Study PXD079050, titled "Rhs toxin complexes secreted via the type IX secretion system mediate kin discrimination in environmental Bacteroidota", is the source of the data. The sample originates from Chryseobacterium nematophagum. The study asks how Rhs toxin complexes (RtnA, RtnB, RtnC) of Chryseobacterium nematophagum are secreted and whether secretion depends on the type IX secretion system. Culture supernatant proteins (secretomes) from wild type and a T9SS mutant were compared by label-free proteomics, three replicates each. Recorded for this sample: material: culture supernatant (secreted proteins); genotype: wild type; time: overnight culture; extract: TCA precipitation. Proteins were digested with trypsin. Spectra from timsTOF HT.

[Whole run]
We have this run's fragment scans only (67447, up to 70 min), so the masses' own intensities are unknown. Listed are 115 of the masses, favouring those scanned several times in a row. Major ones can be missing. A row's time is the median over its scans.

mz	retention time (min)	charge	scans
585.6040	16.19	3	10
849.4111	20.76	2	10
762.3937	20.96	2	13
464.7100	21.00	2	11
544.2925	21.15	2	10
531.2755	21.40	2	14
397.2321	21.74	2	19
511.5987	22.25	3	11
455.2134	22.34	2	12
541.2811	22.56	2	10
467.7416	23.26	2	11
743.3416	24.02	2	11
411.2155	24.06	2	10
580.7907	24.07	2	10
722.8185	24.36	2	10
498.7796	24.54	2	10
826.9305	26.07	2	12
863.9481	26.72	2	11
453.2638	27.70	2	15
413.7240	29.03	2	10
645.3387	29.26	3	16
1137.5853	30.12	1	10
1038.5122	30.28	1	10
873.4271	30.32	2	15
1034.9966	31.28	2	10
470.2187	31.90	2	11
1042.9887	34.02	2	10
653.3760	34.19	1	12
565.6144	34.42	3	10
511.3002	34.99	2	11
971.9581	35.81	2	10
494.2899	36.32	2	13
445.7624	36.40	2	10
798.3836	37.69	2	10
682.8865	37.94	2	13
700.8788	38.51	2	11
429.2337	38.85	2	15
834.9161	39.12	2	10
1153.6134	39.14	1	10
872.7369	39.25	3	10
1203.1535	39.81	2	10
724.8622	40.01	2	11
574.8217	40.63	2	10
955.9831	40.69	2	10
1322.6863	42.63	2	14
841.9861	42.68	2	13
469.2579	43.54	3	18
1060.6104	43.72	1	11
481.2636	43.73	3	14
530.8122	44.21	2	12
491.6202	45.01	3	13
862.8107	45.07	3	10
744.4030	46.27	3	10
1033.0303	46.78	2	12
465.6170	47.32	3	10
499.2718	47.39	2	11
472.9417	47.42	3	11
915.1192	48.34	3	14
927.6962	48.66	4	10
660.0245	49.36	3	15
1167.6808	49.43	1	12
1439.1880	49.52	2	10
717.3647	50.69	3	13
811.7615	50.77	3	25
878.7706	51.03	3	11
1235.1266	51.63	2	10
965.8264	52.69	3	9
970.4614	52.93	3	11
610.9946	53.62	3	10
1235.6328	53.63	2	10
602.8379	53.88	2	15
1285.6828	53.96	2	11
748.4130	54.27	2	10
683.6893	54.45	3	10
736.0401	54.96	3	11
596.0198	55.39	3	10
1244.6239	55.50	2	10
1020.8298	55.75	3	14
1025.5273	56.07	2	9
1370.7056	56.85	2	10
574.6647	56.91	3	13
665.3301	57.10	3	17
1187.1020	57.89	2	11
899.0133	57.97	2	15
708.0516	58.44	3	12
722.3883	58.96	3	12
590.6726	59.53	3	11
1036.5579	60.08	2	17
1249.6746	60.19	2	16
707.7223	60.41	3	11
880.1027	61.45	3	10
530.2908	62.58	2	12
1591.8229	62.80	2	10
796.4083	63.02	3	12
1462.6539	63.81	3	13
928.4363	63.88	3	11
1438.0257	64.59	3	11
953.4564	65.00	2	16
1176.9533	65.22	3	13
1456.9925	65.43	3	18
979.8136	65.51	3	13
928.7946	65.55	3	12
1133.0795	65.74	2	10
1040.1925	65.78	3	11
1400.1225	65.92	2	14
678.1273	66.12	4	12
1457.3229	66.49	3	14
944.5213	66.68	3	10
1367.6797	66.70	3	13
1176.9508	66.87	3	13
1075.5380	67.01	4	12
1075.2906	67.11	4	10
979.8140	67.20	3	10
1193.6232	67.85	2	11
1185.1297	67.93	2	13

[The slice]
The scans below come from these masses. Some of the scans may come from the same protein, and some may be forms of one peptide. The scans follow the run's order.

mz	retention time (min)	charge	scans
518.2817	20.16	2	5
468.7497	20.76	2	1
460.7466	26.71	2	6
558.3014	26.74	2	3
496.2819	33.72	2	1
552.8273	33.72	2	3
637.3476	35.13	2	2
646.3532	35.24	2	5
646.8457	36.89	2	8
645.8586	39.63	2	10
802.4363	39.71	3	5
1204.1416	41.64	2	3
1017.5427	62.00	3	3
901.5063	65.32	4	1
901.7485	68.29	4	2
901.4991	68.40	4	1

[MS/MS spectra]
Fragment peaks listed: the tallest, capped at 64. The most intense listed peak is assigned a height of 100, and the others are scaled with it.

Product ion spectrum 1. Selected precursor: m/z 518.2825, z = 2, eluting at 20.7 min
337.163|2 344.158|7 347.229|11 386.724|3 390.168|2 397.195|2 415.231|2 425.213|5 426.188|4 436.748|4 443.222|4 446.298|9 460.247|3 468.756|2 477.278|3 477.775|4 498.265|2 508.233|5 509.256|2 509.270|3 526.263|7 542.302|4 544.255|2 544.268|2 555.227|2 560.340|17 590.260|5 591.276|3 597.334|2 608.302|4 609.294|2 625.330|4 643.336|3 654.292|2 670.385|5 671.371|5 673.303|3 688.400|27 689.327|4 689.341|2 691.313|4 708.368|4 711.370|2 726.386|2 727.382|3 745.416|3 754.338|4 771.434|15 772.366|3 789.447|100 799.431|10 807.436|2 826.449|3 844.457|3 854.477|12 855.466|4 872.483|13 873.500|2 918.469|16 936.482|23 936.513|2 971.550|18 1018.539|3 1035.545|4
Potential peptides:
1) VM[+15.9949]TQNVTVK [high]
What each peak is:
| m/z | ion |
|---|---|
| 344.158 | internal TQN |
| 347.229 | y3 |
| 443.222 | internal TQNV |
| 446.298 | y4 |
| 509.270 | precursor-H2O^2+ |
| 526.263 | b5-CH4SO |
| 560.340 | y5 |
| 590.260 | b5 |
| 625.330 | b6-CH4SO |
| 670.385 | y6-H2O |
| 671.371 | y6-NH3 |
| 688.400 | y6 |
| 689.327 | b6 |
| 771.434 | y7-H2O |
| 772.366 | b7-H2O |
| 789.447 | y7 |
| 872.483 | y8-CH4SO |
| 918.469 | y8-H2O |
| 936.482 | y8 |
| 1035.545 | precursor |

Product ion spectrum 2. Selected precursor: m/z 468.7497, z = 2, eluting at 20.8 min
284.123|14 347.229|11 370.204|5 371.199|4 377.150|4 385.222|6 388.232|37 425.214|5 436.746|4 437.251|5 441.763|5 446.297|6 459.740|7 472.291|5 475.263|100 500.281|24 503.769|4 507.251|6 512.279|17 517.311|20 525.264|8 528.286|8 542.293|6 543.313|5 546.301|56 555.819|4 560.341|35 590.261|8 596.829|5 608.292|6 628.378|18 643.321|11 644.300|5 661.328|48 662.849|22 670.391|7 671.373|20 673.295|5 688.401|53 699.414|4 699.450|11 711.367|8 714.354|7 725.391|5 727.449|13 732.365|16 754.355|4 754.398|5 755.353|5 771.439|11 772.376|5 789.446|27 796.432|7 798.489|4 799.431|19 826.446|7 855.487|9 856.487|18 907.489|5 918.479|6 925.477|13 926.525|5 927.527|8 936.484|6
Relative to scan 1, the neutral mass is about 99.07 Da lighter. The peaks in common include scan 1's y3, y4, y5, y6 and y7. Shifted by that mass: that scan's b6 to 590.261 (b5 here).
Potential peptides:
1) M[+15.9949]TQNVTVK [high]
What each peak is:
| m/z | ion |
|---|---|
| 347.229 | y3 |
| 377.150 | b3 |
| 436.746 | precursor-CH4SO^2+ |
| 446.297 | y4 |
| 459.740 | precursor-H2O^2+ |
| 543.313 | y5-NH3 |
| 560.341 | y5 |
| 590.261 | b5 |
| 670.391 | y6-H2O |
| 671.373 | y6-NH3 |
| 673.295 | b6-H2O |
| 688.401 | y6 |
| 771.439 | y7-H2O |
| 789.446 | y7 |
| 936.484 | precursor |

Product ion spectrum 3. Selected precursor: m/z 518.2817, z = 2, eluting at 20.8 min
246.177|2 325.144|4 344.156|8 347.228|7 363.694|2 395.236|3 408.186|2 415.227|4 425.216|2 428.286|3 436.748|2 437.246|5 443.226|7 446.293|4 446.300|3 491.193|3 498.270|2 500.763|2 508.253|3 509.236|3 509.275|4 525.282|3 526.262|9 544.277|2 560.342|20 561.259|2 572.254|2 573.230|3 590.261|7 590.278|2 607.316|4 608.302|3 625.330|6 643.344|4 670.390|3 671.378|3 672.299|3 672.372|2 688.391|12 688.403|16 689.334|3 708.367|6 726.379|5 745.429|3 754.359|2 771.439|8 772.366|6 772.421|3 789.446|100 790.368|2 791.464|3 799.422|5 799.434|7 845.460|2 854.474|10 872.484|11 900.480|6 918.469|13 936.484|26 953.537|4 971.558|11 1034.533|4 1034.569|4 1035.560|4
The same precursor as scan 1 and at about the same time. Shared peaks include that scan's b5, b6, y3, y4, y5, y6, y7 and y8.
Potential peptides:
1) VM[+15.9949]TQNVTVK [high]
What each peak is:
| m/z | ion |
|---|---|
| 246.177 | y2 |
| 344.156 | internal TQN |
| 347.228 | y3 |
| 428.286 | y4-H2O |
| 443.226 | internal TQNV |
| 446.300 | y4 |
| 491.193 | internal M[+15.9949]TQN |
| 509.275 | precursor-H2O^2+ |
| 526.262 | b5-CH4SO |
| 560.342 | y5 |
| 572.254 | b5-H2O |
| 573.230 | b5-NH3 |
| 590.261 | b5 |
| 625.330 | b6-CH4SO |
| 670.390 | y6-H2O |
| 671.378 | y6-NH3 |
| 672.299 | b6-NH3 |
| 688.403 | y6 |
| 689.334 | b6 |
| 726.379 | b7-CH4SO |
| 771.439 | y7-H2O |
| 772.366 | b7-H2O |
| 772.421 | y7-NH3 |
| 789.446 | y7 |
| 790.368 | b7 |
| 872.484 | y8-CH4SO |
| 918.469 | y8-H2O |
| 936.484 | y8 |

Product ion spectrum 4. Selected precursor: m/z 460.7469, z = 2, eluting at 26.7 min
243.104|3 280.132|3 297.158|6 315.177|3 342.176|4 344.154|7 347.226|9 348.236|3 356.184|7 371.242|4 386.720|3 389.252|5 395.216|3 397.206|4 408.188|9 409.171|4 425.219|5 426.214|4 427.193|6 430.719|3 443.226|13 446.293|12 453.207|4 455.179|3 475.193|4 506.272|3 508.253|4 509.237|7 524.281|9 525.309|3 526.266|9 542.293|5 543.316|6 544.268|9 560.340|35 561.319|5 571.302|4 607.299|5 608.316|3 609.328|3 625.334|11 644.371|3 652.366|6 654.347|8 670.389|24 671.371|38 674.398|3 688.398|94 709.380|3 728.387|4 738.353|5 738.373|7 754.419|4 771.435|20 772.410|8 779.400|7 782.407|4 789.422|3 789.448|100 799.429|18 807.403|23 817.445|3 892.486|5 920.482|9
Compared with scan 2, this peptide measures about 16.01 Da lighter. The peaks in common include that scan's y3, y4, y5, y6 and y7.
Potential peptides:
1) MTQNVTVK [high]
What each peak is:
| m/z | ion |
|---|---|
| 342.176 | internal QNV |
| 344.154 | internal TQN |
| 347.226 | y3 |
| 386.720 | y7-NH3^2+ |
| 443.226 | internal TQNV |
| 446.293 | y4 |
| 475.193 | b4 |
| 543.316 | y5-NH3 |
| 560.340 | y5 |
| 670.389 | y6-H2O |
| 671.371 | y6-NH3 |
| 688.398 | y6 |
| 771.435 | y7-H2O |
| 772.410 | y7-NH3 |
| 789.448 | y7 |
| 920.482 | precursor |

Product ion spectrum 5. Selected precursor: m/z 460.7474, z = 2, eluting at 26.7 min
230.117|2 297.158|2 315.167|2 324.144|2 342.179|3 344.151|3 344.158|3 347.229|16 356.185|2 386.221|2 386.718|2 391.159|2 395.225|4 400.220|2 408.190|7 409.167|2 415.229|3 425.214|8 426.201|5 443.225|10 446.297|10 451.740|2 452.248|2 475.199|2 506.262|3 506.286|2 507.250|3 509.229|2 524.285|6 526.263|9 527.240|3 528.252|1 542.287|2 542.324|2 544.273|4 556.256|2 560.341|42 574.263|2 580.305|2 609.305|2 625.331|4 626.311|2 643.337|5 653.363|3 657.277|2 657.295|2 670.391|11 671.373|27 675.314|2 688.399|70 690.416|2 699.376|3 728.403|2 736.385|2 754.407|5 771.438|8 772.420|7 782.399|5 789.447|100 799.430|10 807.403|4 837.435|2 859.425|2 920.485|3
Same precursor as scan 4 and at about the same time. Shared peaks include scan 4's b4, y3, y4, y5, y6 and y7.
Potential peptides:
1) MTQNVTVK [high]
What each peak is:
| m/z | ion |
|---|---|
| 297.158 | internal NVT-H2O |
| 315.167 | internal NVT |
| 342.179 | internal QNV |
| 344.158 | internal TQN |
| 347.229 | y3 |
| 386.221 | y7-H2O^2+ |
| 395.225 | y7^2+ |
| 443.225 | internal TQNV |
| 446.297 | y4 |
| 451.740 | precursor-H2O^2+ |
| 475.199 | b4 |
| 556.256 | b5-H2O |
| 560.341 | y5 |
| 574.263 | b5 |
| 670.391 | y6-H2O |
| 671.373 | y6-NH3 |
| 675.314 | b6 |
| 688.399 | y6 |
| 771.438 | y7-H2O |
| 772.420 | y7-NH3 |
| 789.447 | y7 |
| 920.485 | precursor |

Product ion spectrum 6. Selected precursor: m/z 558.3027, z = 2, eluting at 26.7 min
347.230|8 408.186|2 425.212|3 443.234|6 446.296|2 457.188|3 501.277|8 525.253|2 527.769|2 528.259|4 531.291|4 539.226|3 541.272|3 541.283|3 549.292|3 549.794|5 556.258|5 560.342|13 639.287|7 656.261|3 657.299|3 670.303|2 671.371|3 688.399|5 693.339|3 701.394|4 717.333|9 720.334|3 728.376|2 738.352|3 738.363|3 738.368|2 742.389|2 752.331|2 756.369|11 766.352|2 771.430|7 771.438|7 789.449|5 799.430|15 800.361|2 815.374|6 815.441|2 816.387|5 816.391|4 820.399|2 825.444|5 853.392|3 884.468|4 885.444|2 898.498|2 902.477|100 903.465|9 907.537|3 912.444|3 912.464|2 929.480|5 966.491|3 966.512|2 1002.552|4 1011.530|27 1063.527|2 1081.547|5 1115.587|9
Relative to scan 5, this peptide measures about 195.11 Da heavier. Recurring here: that scan's y3, y4, y5 and y6. Shifted by that mass: that scan's b4 to 670.303 (b6 here).
Potential peptides:
1) NVMT[-18.0106]QNVTVK [medium]
What each peak is:
| m/z | ion |
|---|---|
| 347.230 | y3 |
| 425.212 | internal T[-18.0106]QNV |
| 443.234 | y8-NH3^2+ |
| 446.296 | y4 |
| 457.188 | internal MT[-18.0106]QN |
| 501.277 | y9^2+ |
| 528.259 | a5 |
| 539.226 | b5-NH3 |
| 549.292 | precursor-H2O^2+ |
| 556.258 | b5 |
| 560.342 | y5 |
| 670.303 | b6 |
| 671.371 | y6-NH3 |
| 688.399 | y6 |
| 771.438 | y7 |
| 853.392 | b8-NH3 |
| 884.468 | y8-H2O |
| 885.444 | y8-NH3 |
| 902.477 | y8 |
| 1115.587 | precursor |

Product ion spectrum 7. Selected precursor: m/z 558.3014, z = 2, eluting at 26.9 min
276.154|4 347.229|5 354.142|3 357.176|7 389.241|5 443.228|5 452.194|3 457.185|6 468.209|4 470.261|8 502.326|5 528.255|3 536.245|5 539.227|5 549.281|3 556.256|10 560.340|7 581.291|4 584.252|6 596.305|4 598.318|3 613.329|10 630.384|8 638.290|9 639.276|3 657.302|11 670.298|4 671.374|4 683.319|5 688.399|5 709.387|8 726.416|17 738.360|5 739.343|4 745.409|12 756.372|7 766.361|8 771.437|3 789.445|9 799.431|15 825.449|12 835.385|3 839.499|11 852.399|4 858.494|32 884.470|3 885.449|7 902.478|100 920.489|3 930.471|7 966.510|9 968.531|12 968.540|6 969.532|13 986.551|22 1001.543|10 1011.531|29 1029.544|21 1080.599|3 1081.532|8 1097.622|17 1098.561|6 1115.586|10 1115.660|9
Potential peptides: not identified

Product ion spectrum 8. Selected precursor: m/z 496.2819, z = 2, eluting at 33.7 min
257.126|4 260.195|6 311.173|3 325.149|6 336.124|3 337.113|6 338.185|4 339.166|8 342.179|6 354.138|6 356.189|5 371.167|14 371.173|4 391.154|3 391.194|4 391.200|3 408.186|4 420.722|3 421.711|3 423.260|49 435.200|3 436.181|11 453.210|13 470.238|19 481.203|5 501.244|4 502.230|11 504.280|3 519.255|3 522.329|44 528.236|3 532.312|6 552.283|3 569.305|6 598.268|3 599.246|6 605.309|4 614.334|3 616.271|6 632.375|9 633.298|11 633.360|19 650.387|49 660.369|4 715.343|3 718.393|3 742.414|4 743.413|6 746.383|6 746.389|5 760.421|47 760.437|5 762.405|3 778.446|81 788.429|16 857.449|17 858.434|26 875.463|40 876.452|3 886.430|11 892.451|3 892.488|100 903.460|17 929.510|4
Potential peptides:
1) VNQQVYLK [high]
What each peak is:
| m/z | ion |
|---|---|
| 257.126 | internal QQ |
| 260.195 | y2 |
| 325.149 | b3-NH3 |
| 342.179 | b3 |
| 371.167 | internal NQQ |
| 391.200 | internal QVY |
| 423.260 | y3 |
| 453.210 | b4-NH3 |
| 470.238 | b4 |
| 504.280 | internal QVYL |
| 519.255 | internal QQVY |
| 522.329 | y4 |
| 552.283 | b5-NH3 |
| 569.305 | b5 |
| 633.360 | y5-NH3 |
| 650.387 | y5 |
| 715.343 | b6-NH3 |
| 778.446 | y6 |
| 875.463 | y7-NH3 |
| 892.488 | y7 |

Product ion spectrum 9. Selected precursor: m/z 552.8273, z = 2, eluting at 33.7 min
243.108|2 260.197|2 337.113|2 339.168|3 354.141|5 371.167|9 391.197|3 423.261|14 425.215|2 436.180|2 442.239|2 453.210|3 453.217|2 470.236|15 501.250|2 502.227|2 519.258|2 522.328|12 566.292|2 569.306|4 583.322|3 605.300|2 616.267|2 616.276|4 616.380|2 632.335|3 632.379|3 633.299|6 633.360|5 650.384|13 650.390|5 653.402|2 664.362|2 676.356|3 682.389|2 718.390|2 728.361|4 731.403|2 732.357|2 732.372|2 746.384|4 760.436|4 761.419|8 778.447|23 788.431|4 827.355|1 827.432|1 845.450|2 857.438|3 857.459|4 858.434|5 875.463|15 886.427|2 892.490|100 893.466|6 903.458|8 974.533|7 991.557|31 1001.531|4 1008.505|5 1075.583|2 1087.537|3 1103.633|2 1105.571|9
Compared with scan 8, this peptide measures about 113.09 Da heavier. The peaks in common include that scan's y2, y3, y4, y5, y6 and y7. Shifted by that mass: scan 8's b4 to 583.322 (b5 here), b5 to 682.389 (b6 here).
Potential peptides:
1) IVNQQVYLK [high]
What each peak is:
| m/z | ion |
|---|---|
| 243.108 | internal NQ |
| 260.197 | y2 |
| 371.167 | internal NQQ |
| 391.197 | internal QVY |
| 423.261 | y3 |
| 470.236 | internal VNQQ |
| 519.258 | internal QQVY |
| 522.328 | y4 |
| 566.292 | b5-NH3 |
| 583.322 | b5 |
| 633.360 | y5-NH3 |
| 650.390 | y5 |
| 682.389 | b6 |
| 761.419 | y6-NH3 |
| 778.447 | y6 |
| 845.450 | b7 |
| 875.463 | y7-NH3 |
| 892.490 | y7 |
| 974.533 | y8-NH3 |
| 991.557 | y8 |

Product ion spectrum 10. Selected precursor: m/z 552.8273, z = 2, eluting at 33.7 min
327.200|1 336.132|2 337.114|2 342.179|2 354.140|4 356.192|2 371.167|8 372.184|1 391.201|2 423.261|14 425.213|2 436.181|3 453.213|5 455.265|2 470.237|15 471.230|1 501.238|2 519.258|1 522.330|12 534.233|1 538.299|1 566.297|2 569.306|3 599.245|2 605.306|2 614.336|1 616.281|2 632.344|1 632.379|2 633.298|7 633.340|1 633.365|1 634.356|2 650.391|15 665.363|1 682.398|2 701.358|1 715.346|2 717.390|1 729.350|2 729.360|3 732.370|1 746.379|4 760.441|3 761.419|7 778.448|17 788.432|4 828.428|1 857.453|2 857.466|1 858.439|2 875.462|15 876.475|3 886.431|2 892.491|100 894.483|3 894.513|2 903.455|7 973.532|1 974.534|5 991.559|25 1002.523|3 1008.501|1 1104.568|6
Same precursor as scan 9 and at about the same time. Shared peaks include scan 9's y3, y4, y5, y6, y7 and y8.
Potential peptides:
1) IVNQQVYLK [high]
What each peak is:
| m/z | ion |
|---|---|
| 327.200 | b3 |
| 342.179 | internal VNQ |
| 356.192 | internal QQV |
| 371.167 | internal NQQ |
| 391.201 | internal QVY |
| 423.261 | y3 |
| 455.265 | b4 |
| 470.237 | internal VNQQ |
| 519.258 | internal QQVY |
| 522.330 | y4 |
| 566.297 | b5-NH3 |
| 633.365 | y5-NH3 |
| 650.391 | y5 |
| 665.363 | b6-NH3 |
| 761.419 | y6-NH3 |
| 778.448 | y6 |
| 828.428 | b7-NH3 |
| 875.462 | y7-NH3 |
| 892.491 | y7 |
| 974.534 | y8-NH3 |
| 991.559 | y8 |

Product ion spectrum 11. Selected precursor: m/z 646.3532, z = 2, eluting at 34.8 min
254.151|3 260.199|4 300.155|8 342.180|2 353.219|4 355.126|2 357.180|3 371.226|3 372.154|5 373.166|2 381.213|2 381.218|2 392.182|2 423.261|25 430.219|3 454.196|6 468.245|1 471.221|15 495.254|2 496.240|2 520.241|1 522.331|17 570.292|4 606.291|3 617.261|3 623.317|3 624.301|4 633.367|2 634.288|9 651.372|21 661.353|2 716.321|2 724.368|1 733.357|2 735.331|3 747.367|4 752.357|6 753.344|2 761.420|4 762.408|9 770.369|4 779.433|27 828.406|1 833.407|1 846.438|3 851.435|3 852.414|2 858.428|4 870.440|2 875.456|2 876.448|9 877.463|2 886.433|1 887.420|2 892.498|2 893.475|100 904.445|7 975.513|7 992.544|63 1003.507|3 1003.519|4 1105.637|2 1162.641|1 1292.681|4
Compared with scan 9, the neutral mass is about 187.05 Da heavier. Shared peaks include scan 9's y2, y3 and y4. Shifted by that mass: scan 9's b5 to 770.369 (b7 here).
Potential peptides:
1) EGIVNQQ[+0.9840]VYLK [high]
What each peak is:
| m/z | ion |
|---|---|
| 260.199 | y2 |
| 300.155 | b3 |
| 342.180 | internal VNQ |
| 357.180 | internal QQ[+0.9840]V |
| 372.154 | internal NQQ[+0.9840] |
| 381.213 | b4-H2O |
| 392.182 | internal Q[+0.9840]VY |
| 423.261 | y3 |
| 471.221 | internal VNQQ[+0.9840] |
| 495.254 | b5-H2O |
| 496.240 | b5-NH3 |
| 520.241 | internal QQ[+0.9840]VY |
| 522.331 | y4 |
| 623.317 | b6-H2O |
| 624.301 | b6-NH3 |
| 651.372 | y5 |
| 752.357 | b7-H2O |
| 753.344 | b7-NH3 |
| 762.408 | y6-NH3 |
| 770.369 | b7 |
| 779.433 | y6 |
| 851.435 | b8-H2O |
| 852.414 | b8-NH3 |
| 876.448 | y7-NH3 |
| 893.475 | y7 |
| 975.513 | y8-NH3 |
| 992.544 | y8 |
| 1105.637 | y9 |
| 1162.641 | y10 |

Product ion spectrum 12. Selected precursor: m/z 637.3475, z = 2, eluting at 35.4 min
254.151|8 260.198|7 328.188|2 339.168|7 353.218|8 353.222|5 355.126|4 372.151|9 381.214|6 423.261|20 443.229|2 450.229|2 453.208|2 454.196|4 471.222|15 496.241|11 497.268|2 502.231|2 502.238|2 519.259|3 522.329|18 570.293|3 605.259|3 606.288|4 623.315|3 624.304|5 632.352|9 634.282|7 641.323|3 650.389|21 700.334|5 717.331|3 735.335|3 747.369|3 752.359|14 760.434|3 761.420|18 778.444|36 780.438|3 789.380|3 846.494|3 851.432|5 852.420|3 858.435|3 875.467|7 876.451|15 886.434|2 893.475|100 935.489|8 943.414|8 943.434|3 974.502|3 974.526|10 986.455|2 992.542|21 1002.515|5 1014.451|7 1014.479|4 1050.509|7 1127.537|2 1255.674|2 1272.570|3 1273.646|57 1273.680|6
Compared with scan 11, this peptide measures about 18.01 Da lighter. Recurring here: that scan's y2, y3 and y4. Moved by the same mass: that scan's b7 to 752.359, y7 to 875.467, y8 to 974.526.
Potential peptides:
1) EGIVN[-17.0265]QQVYLK [medium]
What each peak is:
| m/z | ion |
|---|---|
| 260.198 | y2 |
| 381.214 | b4-H2O |
| 423.261 | y3 |
| 453.208 | internal VN[-17.0265]QQ |
| 496.241 | b5 |
| 519.259 | internal QQVY |
| 522.329 | y4 |
| 606.288 | b6-H2O |
| 624.304 | b6 |
| 650.389 | y5 |
| 735.335 | b7-NH3 |
| 752.359 | b7 |
| 761.420 | y6-NH3 |
| 778.444 | y6 |
| 851.432 | b8 |
| 858.435 | y7-NH3 |
| 875.467 | y7 |
| 974.526 | y8 |
| 1014.479 | b9 |
| 1273.680 | precursor |

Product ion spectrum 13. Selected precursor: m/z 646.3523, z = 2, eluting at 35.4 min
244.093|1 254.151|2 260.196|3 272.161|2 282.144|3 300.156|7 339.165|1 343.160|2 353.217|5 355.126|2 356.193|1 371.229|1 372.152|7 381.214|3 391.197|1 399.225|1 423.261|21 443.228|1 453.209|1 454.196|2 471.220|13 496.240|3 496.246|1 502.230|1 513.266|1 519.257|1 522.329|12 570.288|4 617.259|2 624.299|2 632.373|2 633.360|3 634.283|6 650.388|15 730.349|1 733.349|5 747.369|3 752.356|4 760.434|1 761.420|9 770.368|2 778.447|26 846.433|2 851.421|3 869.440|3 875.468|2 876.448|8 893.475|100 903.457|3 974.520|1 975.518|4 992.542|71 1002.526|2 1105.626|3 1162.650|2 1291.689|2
Same precursor as scan 11. A modification may sit on another residue here, which would move the fragments between the two sites. The peaks in common include scan 11's b7, y2, y3, y4, y7, y8, y9 and y10.
Potential peptides:
1) EGIVN[+0.9840]QQVYLK [high]
What each peak is:
| m/z | ion |
|---|---|
| 244.093 | internal N[+0.9840]Q |
| 260.196 | y2 |
| 272.161 | a3 |
| 282.144 | b3-H2O |
| 300.156 | b3 |
| 343.160 | internal VN[+0.9840]Q |
| 356.193 | internal QQV |
| 371.229 | a4 |
| 372.152 | internal N[+0.9840]QQ |
| 381.214 | b4-H2O |
| 391.197 | internal QVY |
| 399.225 | b4 |
| 423.261 | y3 |
| 471.220 | internal VN[+0.9840]QQ |
| 496.240 | b5-H2O |
| 519.257 | internal QQVY |
| 522.329 | y4 |
| 624.299 | b6-H2O |
| 633.360 | y5-NH3 |
| 650.388 | y5 |
| 752.356 | b7-H2O |
| 761.420 | y6-NH3 |
| 770.368 | b7 |
| 778.447 | y6 |
| 851.421 | b8-H2O |
| 869.440 | b8 |
| 876.448 | y7-NH3 |
| 893.475 | y7 |
| 975.518 | y8-NH3 |
| 992.542 | y8 |
| 1105.626 | y9 |
| 1162.650 | y10 |
| 1291.689 | precursor |

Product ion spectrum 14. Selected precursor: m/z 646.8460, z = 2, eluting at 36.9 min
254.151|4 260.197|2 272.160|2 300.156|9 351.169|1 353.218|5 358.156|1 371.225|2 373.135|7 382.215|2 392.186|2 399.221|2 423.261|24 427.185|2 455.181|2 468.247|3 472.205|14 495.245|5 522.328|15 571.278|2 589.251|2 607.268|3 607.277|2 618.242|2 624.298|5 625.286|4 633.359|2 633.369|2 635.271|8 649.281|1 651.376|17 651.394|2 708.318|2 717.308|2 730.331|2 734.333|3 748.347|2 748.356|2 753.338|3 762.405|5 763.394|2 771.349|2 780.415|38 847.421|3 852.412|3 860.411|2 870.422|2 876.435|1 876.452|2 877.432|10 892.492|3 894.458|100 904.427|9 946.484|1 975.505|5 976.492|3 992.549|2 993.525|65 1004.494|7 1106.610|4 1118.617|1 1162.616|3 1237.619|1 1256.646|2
Relative to scan 11, the neutral mass is about 0.99 Da heavier. Recurring here: that scan's b3, y2, y3, y4 and y5. Moved by the same mass: that scan's b7 to 771.349, y6 to 780.415, y7 to 894.458, y8 to 993.525, y9 to 1106.610.
Potential peptides:
1) EGIVNQ[+0.9840]Q[+0.9840]VYLK [high]
What each peak is:
| m/z | ion |
|---|---|
| 260.197 | y2 |
| 272.160 | a3 |
| 300.156 | b3 |
| 373.135 | internal NQ[+0.9840]Q[+0.9840] |
| 399.221 | b4 |
| 423.261 | y3 |
| 472.205 | internal VNQ[+0.9840]Q[+0.9840] |
| 522.328 | y4 |
| 624.298 | b6-H2O |
| 625.286 | b6-NH3 |
| 651.376 | y5 |
| 753.338 | b7-H2O |
| 763.394 | y6-NH3 |
| 771.349 | b7 |
| 780.415 | y6 |
| 852.412 | b8-H2O |
| 870.422 | b8 |
| 877.432 | y7-NH3 |
| 894.458 | y7 |
| 976.492 | y8-NH3 |
| 993.525 | y8 |
| 1106.610 | y9 |

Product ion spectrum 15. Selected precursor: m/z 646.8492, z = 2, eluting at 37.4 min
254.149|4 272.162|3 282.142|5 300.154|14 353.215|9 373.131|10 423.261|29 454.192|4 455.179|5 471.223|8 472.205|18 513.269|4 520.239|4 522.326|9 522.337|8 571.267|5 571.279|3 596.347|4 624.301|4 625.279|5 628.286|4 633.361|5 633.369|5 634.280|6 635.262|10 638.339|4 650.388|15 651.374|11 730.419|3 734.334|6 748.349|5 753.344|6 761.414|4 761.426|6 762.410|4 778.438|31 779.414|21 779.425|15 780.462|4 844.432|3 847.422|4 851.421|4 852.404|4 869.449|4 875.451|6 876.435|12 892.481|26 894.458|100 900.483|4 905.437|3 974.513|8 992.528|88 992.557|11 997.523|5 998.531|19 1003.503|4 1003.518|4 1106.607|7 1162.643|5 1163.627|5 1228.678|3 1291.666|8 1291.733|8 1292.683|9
Potential peptides:
1) EGIVNQ[+0.9840]QVYLK via the M+1 peak [medium]
2) EGIVNQQ[+0.9840]VYLK via the M+1 peak [very low]
What each peak is (first sequence):
| m/z | ion |
|---|---|
| 272.162 | a3 |
| 282.142 | b3-H2O |
| 300.154 | b3 |
| 423.261 | y3 |
| 513.269 | b5 |
| 520.239 | internal Q[+0.9840]QVY |
| 522.326 | y4 |
| 624.301 | b6-H2O |
| 625.279 | b6-NH3 |
| 633.361 | y5-NH3 |
| 650.388 | y5 |
| 753.344 | b7-NH3 |
| 762.410 | y6-NH3 |
| 779.425 | y6 |
| 851.421 | b8-H2O |
| 852.404 | b8-NH3 |
| 869.449 | b8 |
| 876.435 | y7-NH3 |
| 992.528 | y8 |
| 1162.643 | y10 |

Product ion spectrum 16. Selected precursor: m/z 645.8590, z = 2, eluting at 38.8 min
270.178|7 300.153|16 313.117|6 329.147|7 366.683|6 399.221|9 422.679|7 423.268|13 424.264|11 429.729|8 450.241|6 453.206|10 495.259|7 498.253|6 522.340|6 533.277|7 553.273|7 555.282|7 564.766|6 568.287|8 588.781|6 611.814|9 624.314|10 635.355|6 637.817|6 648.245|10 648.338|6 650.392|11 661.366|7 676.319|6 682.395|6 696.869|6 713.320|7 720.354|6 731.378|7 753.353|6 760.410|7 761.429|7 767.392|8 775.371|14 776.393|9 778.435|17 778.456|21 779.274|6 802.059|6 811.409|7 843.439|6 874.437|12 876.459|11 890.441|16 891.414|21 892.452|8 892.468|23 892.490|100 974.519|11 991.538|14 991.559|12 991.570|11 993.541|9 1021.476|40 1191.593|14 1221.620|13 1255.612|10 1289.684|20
Compared with scan 13, this peptide measures about 0.99 Da lighter. Shared peaks include that scan's b3, b4, y3, y5 and y6. Moved by the same mass: scan 13's y7 to 892.490, y8 to 991.559.
Potential peptides:
1) EGIVNQQVYLK [high]
What each peak is:
| m/z | ion |
|---|---|
| 300.153 | b3 |
| 399.221 | b4 |
| 423.268 | y3 |
| 495.259 | b5-H2O |
| 650.392 | y5 |
| 761.429 | y6-NH3 |
| 778.456 | y6 |
| 892.490 | y7 |
| 974.519 | y8-NH3 |
| 991.559 | y8 |

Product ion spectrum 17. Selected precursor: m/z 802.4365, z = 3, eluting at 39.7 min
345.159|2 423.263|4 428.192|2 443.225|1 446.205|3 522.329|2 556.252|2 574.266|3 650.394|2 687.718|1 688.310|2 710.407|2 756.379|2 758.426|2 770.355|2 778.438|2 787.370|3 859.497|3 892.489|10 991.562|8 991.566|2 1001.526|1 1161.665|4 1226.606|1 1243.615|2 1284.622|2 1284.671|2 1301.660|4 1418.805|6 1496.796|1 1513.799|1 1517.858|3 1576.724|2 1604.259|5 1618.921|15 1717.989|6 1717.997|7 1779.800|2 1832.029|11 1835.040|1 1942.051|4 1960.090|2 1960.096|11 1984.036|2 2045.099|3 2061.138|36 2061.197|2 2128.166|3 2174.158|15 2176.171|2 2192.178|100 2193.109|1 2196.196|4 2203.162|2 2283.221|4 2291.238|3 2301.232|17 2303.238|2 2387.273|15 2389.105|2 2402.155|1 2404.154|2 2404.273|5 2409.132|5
Against scan 16, this peptide measures about 1114.58 Da heavier. Recurring here: that scan's y3, y5, y6, y7 and y8. Shifted by that mass: that scan's b4 to 1513.799 (b14 here).
Potential peptides:
1) NVMTQNVTVKEGIVNQQVYLK [high]
What each peak is:
| m/z | ion |
|---|---|
| 345.159 | b3 |
| 423.263 | y3 |
| 428.192 | b4-H2O |
| 443.225 | internal TQNV |
| 446.205 | b4 |
| 522.329 | y4 |
| 556.252 | b5-H2O |
| 574.266 | b5 |
| 650.394 | y5 |
| 687.718 | y18^3+ |
| 688.310 | b6 |
| 770.355 | b7-NH3 |
| 778.438 | y6 |
| 787.370 | b7 |
| 859.497 | y15^2+ |
| 892.489 | y7 |
| 991.562 | y8 |
| 1161.665 | y10 |
| 1284.622 | b12-NH3 |
| 1301.660 | b12 |
| 1418.805 | y12 |
| 1496.796 | b14-NH3 |
| 1513.799 | b14 |
| 1517.858 | y13 |
| 1618.921 | y14 |
| 1717.989 | y15 |
| 1832.029 | y16 |
| 1960.090 | y17 |
| 2061.138 | y18 |
| 2174.158 | y19-H2O |
| 2192.178 | y19 |
| 2291.238 | y20 |

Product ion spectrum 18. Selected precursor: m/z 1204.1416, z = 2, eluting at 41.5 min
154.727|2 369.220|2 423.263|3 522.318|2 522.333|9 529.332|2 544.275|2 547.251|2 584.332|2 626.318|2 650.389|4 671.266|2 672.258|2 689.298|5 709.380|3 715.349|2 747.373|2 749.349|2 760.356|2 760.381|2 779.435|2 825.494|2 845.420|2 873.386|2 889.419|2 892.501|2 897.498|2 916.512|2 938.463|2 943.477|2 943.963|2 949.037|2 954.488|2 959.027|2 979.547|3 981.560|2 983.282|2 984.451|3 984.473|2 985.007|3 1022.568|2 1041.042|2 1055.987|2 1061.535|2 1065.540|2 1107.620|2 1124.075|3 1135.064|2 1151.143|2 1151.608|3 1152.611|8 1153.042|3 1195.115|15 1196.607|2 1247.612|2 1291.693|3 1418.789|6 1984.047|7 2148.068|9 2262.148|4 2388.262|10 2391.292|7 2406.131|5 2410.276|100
Potential peptides:
1) N[+0.9840]VMTQNVTVKEGIVNQQVYLK via the M+1 peak [low]
2) NVMTQN[+0.9840]VTVKEGIVNQ[+0.9840]QVYLK [very low]
3) N[+0.9840]VMTQNVTVKEGIVNQ[+0.9840]QVYLK [very low]
4) NVMTQ[+0.9840]NVTVKEGIVNQ[+0.9840]QVYLK [very low]
What each peak is (first sequence):
| m/z | ion |
|---|---|
| 423.263 | y3 |
| 522.333 | y4 |
| 650.389 | y5 |
| 672.258 | b6-NH3 |
| 689.298 | b6 |
| 889.419 | b8 |
| 892.501 | y7 |
| 916.512 | y16^2+ |
| 1022.568 | y18-NH3^2+ |
| 1065.540 | b19-NH3^2+ |
| 1195.115 | precursor-NH3^2+ |
| 1418.789 | y12 |
| 1984.047 | b18 |

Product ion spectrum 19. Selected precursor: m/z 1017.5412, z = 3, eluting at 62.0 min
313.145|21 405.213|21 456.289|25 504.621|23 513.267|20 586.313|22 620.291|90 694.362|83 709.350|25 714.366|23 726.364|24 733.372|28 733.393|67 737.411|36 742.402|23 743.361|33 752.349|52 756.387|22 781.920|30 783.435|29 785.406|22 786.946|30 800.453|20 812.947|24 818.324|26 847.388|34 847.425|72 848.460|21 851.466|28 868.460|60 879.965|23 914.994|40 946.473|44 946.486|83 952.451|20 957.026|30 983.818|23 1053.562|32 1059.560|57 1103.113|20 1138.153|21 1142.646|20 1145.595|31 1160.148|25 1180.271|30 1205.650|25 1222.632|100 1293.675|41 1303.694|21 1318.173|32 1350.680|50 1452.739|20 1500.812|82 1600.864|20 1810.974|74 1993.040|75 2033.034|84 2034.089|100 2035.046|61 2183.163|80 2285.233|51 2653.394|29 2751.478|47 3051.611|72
Potential peptides:
1) EGIVNQQVYLKN[+0.9840]LVTGAYLVNITDEAGK [fairly high]
2) EGIVNQQ[+0.9840]VYLKNLVTGAYLVNITDEAGK [very low]
What each peak is (first sequence):
| m/z | ion |
|---|---|
| 405.213 | internal GAYL |
| 513.267 | b5 |
| 620.291 | y6 |
| 694.362 | b12^2+ |
| 726.364 | y14^2+ |
| 733.372 | y7 |
| 742.402 | b13-NH3^2+ |
| 752.349 | b7-NH3 |
| 800.453 | b14^2+ |
| 847.425 | y8 |
| 868.460 | b8 |
| 914.994 | b17^2+ |
| 946.486 | y9 |
| 1059.560 | y10 |
| 1205.650 | y22^2+ |
| 1222.632 | y11 |
| 1293.675 | y12 |
| 1318.173 | y24-NH3^2+ |
| 1350.680 | y13 |
| 1452.739 | b27^2+ |
| 1500.812 | b13 |
| 1810.974 | b17-H2O |
| 2183.163 | y20 |
| 2751.478 | y25 |

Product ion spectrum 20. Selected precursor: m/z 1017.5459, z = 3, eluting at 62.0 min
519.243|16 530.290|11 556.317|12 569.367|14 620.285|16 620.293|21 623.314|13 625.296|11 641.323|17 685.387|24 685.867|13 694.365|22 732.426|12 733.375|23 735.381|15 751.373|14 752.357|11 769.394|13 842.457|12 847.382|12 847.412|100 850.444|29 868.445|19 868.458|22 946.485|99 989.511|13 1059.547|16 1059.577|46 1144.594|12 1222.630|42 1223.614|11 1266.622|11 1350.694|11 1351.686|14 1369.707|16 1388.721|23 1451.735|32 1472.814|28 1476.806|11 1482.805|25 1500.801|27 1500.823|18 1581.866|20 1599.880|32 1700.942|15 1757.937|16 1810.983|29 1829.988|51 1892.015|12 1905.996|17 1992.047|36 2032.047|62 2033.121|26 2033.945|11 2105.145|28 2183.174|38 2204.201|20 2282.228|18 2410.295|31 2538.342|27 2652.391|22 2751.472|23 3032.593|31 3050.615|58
Same precursor as scan 19 and at about the same time. The peaks in common include that scan's y7, y8, y9, y10, y11, y13, y20 and y25.
Potential peptides:
1) EGIVNQQVYLKN[+0.9840]LVTGAYLVNITDEAGK [fairly high]
What each peak is:
| m/z | ion |
|---|---|
| 519.243 | y5 |
| 530.290 | y10^2+ |
| 620.285 | y6 |
| 623.314 | b6-H2O |
| 641.323 | b6 |
| 694.365 | b12^2+ |
| 733.375 | y7 |
| 751.373 | b7-H2O |
| 752.357 | b7-NH3 |
| 769.394 | b7 |
| 842.457 | b15-NH3^2+ |
| 847.412 | y8 |
| 850.444 | b8-H2O |
| 868.458 | b8 |
| 946.485 | y9 |
| 1059.577 | y10 |
| 1144.594 | b10 |
| 1222.630 | y11 |
| 1350.694 | y13 |
| 1351.686 | y13 isotope |
| 1369.707 | b12-H2O |
| 1388.721 | b25^2+ |
| 1451.735 | y14 |
| 1472.814 | a13 |
| 1482.805 | b13-H2O |
| 1500.801 | b13 |
| 1581.866 | b14-H2O |
| 1599.880 | b14 |
| 1700.942 | b15 |
| 1757.937 | b16 |
| 1810.983 | b17-H2O |
| 1992.047 | b18 |
| 2105.145 | b19 |
| 2183.174 | y20 |
| 2204.201 | b20 |
| 2282.228 | y21 |
| 2410.295 | y22 |
| 2538.342 | y23 |
| 2652.391 | y24 |
| 2751.472 | y25 |
| 3050.615 | precursor |

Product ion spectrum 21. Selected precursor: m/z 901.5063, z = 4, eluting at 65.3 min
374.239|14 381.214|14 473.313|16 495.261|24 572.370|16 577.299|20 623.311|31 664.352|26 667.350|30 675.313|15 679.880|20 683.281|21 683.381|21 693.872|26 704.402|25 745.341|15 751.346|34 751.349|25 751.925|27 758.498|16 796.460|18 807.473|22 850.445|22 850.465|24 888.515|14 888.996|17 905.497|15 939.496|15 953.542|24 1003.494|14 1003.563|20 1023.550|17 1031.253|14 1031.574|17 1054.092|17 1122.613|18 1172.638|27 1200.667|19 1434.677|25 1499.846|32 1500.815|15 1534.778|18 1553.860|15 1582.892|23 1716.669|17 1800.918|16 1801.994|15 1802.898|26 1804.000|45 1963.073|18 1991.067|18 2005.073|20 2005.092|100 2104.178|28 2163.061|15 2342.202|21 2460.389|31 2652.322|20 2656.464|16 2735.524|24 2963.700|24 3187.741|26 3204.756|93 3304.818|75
Potential peptides:
1) EGIVNQQVYLKNLVTGAYLVNITDEAGKVVLNK [fairly high]
What each peak is:
| m/z | ion |
|---|---|
| 374.239 | y3 |
| 381.214 | b4-H2O |
| 473.313 | y4 |
| 495.261 | b5-H2O |
| 572.370 | y5 |
| 623.311 | b6-H2O |
| 693.872 | b12^2+ |
| 850.445 | b8-H2O |
| 850.465 | b15^2+ |
| 888.515 | y16^2+ |
| 905.497 | b17-H2O^2+ |
| 1499.846 | b13 |
| 1801.994 | precursor^2+ |
| 1963.073 | a18 |
| 1991.067 | b18 |
| 2005.092 | y19 |
| 2104.178 | b19 |
| 2735.524 | y25 |
| 3187.741 | y29-NH3 |
| 3204.756 | y29 |

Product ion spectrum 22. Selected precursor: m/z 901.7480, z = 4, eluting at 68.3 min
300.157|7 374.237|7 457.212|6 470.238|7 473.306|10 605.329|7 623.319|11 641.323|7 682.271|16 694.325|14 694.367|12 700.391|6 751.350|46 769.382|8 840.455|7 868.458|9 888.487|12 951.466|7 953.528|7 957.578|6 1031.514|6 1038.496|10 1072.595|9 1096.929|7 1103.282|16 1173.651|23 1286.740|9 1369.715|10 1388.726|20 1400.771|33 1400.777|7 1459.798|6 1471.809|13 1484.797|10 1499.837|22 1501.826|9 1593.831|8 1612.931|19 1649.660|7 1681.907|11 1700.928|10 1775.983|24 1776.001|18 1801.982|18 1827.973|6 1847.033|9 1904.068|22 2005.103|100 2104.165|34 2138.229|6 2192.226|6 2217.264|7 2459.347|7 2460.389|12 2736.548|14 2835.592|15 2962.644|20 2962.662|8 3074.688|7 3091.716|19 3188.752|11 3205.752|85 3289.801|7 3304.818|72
Against scan 21, the neutral mass is about 0.97 Da heavier. Recurring here: scan 21's y3, y4 and y19. Shifted by that mass, divided by the ion's charge: that scan's b12^2+ to 694.367, y25 to 2736.548, y29 to 3205.752.
Potential peptides:
1) EGIVNQQVYLKN[+0.9840]LVTGAYLVNITDEAGKVVLNK [fairly high]
What each peak is:
| m/z | ion |
|---|---|
| 300.157 | b3 |
| 374.237 | y3 |
| 470.238 | internal VNQQ |
| 473.306 | y4 |
| 623.319 | b6-H2O |
| 641.323 | b6 |
| 694.367 | b12^2+ |
| 769.382 | b7 |
| 840.455 | a8 |
| 868.458 | b8 |
| 888.487 | y16^2+ |
| 957.578 | y9 |
| 1031.514 | b9 |
| 1072.595 | y10 |
| 1173.651 | y11 |
| 1286.740 | y12 |
| 1369.715 | b12-H2O |
| 1388.726 | b25^2+ |
| 1400.777 | y13 |
| 1499.837 | y14 |
| 1612.931 | y15 |
| 1700.928 | b15 |
| 1775.983 | y16 |
| 1847.033 | y17 |
| 1904.068 | y18 |
| 2005.103 | y19 |
| 2104.165 | y20 |
| 2217.264 | y21 |
| 2460.389 | y23 |
| 2736.548 | y25 |
| 2835.592 | y26 |
| 3074.688 | y28-NH3 |
| 3091.716 | y28 |
| 3188.752 | y29-NH3 |
| 3205.752 | y29 |
| 3304.818 | y30 |

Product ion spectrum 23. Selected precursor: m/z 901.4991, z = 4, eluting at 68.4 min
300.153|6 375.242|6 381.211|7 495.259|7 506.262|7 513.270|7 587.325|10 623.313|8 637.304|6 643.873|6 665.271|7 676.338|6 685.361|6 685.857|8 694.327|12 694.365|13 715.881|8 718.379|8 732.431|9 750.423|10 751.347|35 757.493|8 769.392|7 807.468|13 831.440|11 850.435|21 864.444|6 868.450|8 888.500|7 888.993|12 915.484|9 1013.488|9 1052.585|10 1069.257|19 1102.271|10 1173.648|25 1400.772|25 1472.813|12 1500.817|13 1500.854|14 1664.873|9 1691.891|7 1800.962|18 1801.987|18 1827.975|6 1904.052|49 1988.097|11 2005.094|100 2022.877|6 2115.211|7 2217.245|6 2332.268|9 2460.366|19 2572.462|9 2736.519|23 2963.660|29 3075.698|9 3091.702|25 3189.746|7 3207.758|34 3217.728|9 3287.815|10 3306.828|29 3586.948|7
Against scan 22, this peptide measures about 1.00 Da lighter. Shared peaks include that scan's b7, b8, y11, y13, y16^2+, y18, y19 and y21.
Potential peptides:
1) EGIVNQQVYLKNLVTGAYLVNITDEAGKVVLNK [fairly high]
What each peak is:
| m/z | ion |
|---|---|
| 300.153 | b3 |
| 381.211 | b4-H2O |
| 495.259 | b5-H2O |
| 513.270 | b5 |
| 587.325 | y11^2+ |
| 623.313 | b6-H2O |
| 643.873 | y12^2+ |
| 685.361 | b12-NH3^2+ |
| 685.857 | b12-NH3^2+ isotope |
| 750.423 | b13^2+ |
| 757.493 | y7 |
| 769.392 | b7 |
| 850.435 | b8-H2O |
| 868.450 | b8 |
| 888.500 | y16^2+ |
| 1013.488 | b9-H2O |
| 1052.585 | b19^2+ |
| 1173.648 | y11 |
| 1400.772 | y13 |
| 1472.813 | y27-H2O^2+ |
| 1801.987 | precursor^2+ |
| 1827.975 | b17 |
| 1904.052 | y18 |
| 1988.097 | y19-NH3 |
| 2005.094 | y19 |
| 2217.245 | y21 |
| 2572.462 | y24 |

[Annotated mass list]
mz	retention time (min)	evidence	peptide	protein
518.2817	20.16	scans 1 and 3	VM[+15.9949]TQNVTVK	T9SS C-terminal target domain-containing protein (A0A3M7LGI3)
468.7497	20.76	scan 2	M[+15.9949]TQNVTVK	T9SS C-terminal target domain-containing protein (A0A3M7LGI3)
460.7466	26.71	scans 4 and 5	MTQNVTVK	T9SS C-terminal target domain-containing protein (A0A3M7LGI3)
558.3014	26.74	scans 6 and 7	NVMT[-18.0106]QNVTVK (uncertain)	T9SS C-terminal target domain-containing protein (A0A3M7LGI3), if the peptide is right
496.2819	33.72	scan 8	VNQQVYLK	T9SS C-terminal target domain-containing protein (A0A3M7LGI3)
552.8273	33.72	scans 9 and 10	IVNQQVYLK	T9SS C-terminal target domain-containing protein (A0A3M7LGI3)
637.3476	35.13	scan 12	EGIVN[-17.0265]QQVYLK (uncertain)	T9SS C-terminal target domain-containing protein (A0A3M7LGI3), if the peptide is right
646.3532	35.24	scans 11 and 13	EGIVNQQ[+0.9840]VYLK	T9SS C-terminal target domain-containing protein (A0A3M7LGI3)
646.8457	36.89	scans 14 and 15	EGIVNQ[+0.9840]Q[+0.9840]VYLK	T9SS C-terminal target domain-containing protein (A0A3M7LGI3)
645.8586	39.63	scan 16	EGIVNQQVYLK	T9SS C-terminal target domain-containing protein (A0A3M7LGI3)
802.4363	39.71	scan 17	NVMTQNVTVKEGIVNQQVYLK	T9SS C-terminal target domain-containing protein (A0A3M7LGI3)
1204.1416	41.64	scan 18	N[+0.9840]VMTQNVTVKEGIVNQQVYLK via the M+1 peak (uncertain)	T9SS C-terminal target domain-containing protein (A0A3M7LGI3), if the peptide is right
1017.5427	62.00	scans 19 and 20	EGIVNQQVYLKN[+0.9840]LVTGAYLVNITDEAGK	T9SS C-terminal target domain-containing protein (A0A3M7LGI3)
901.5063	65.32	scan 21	EGIVNQQVYLKNLVTGAYLVNITDEAGKVVLNK	T9SS C-terminal target domain-containing protein (A0A3M7LGI3)
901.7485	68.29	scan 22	EGIVNQQVYLKN[+0.9840]LVTGAYLVNITDEAGKVVLNK	T9SS C-terminal target domain-containing protein (A0A3M7LGI3)
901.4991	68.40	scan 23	EGIVNQQVYLKNLVTGAYLVNITDEAGKVVLNK	T9SS C-terminal target domain-containing protein (A0A3M7LGI3)

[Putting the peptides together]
- Scans 1, 2, 3, 4, 5, 8, 9, 10, 11, 13, 14, 15, 16, 17, 19, 20, 21, 22 and 23: 8 peptides of T9SS C-terminal target domain-containing protein (D1632_00030, A0A3M7LGI3). These scans cover residues 340-382 of its 388 residues. Scans 6, 12 and 18 may belong here too.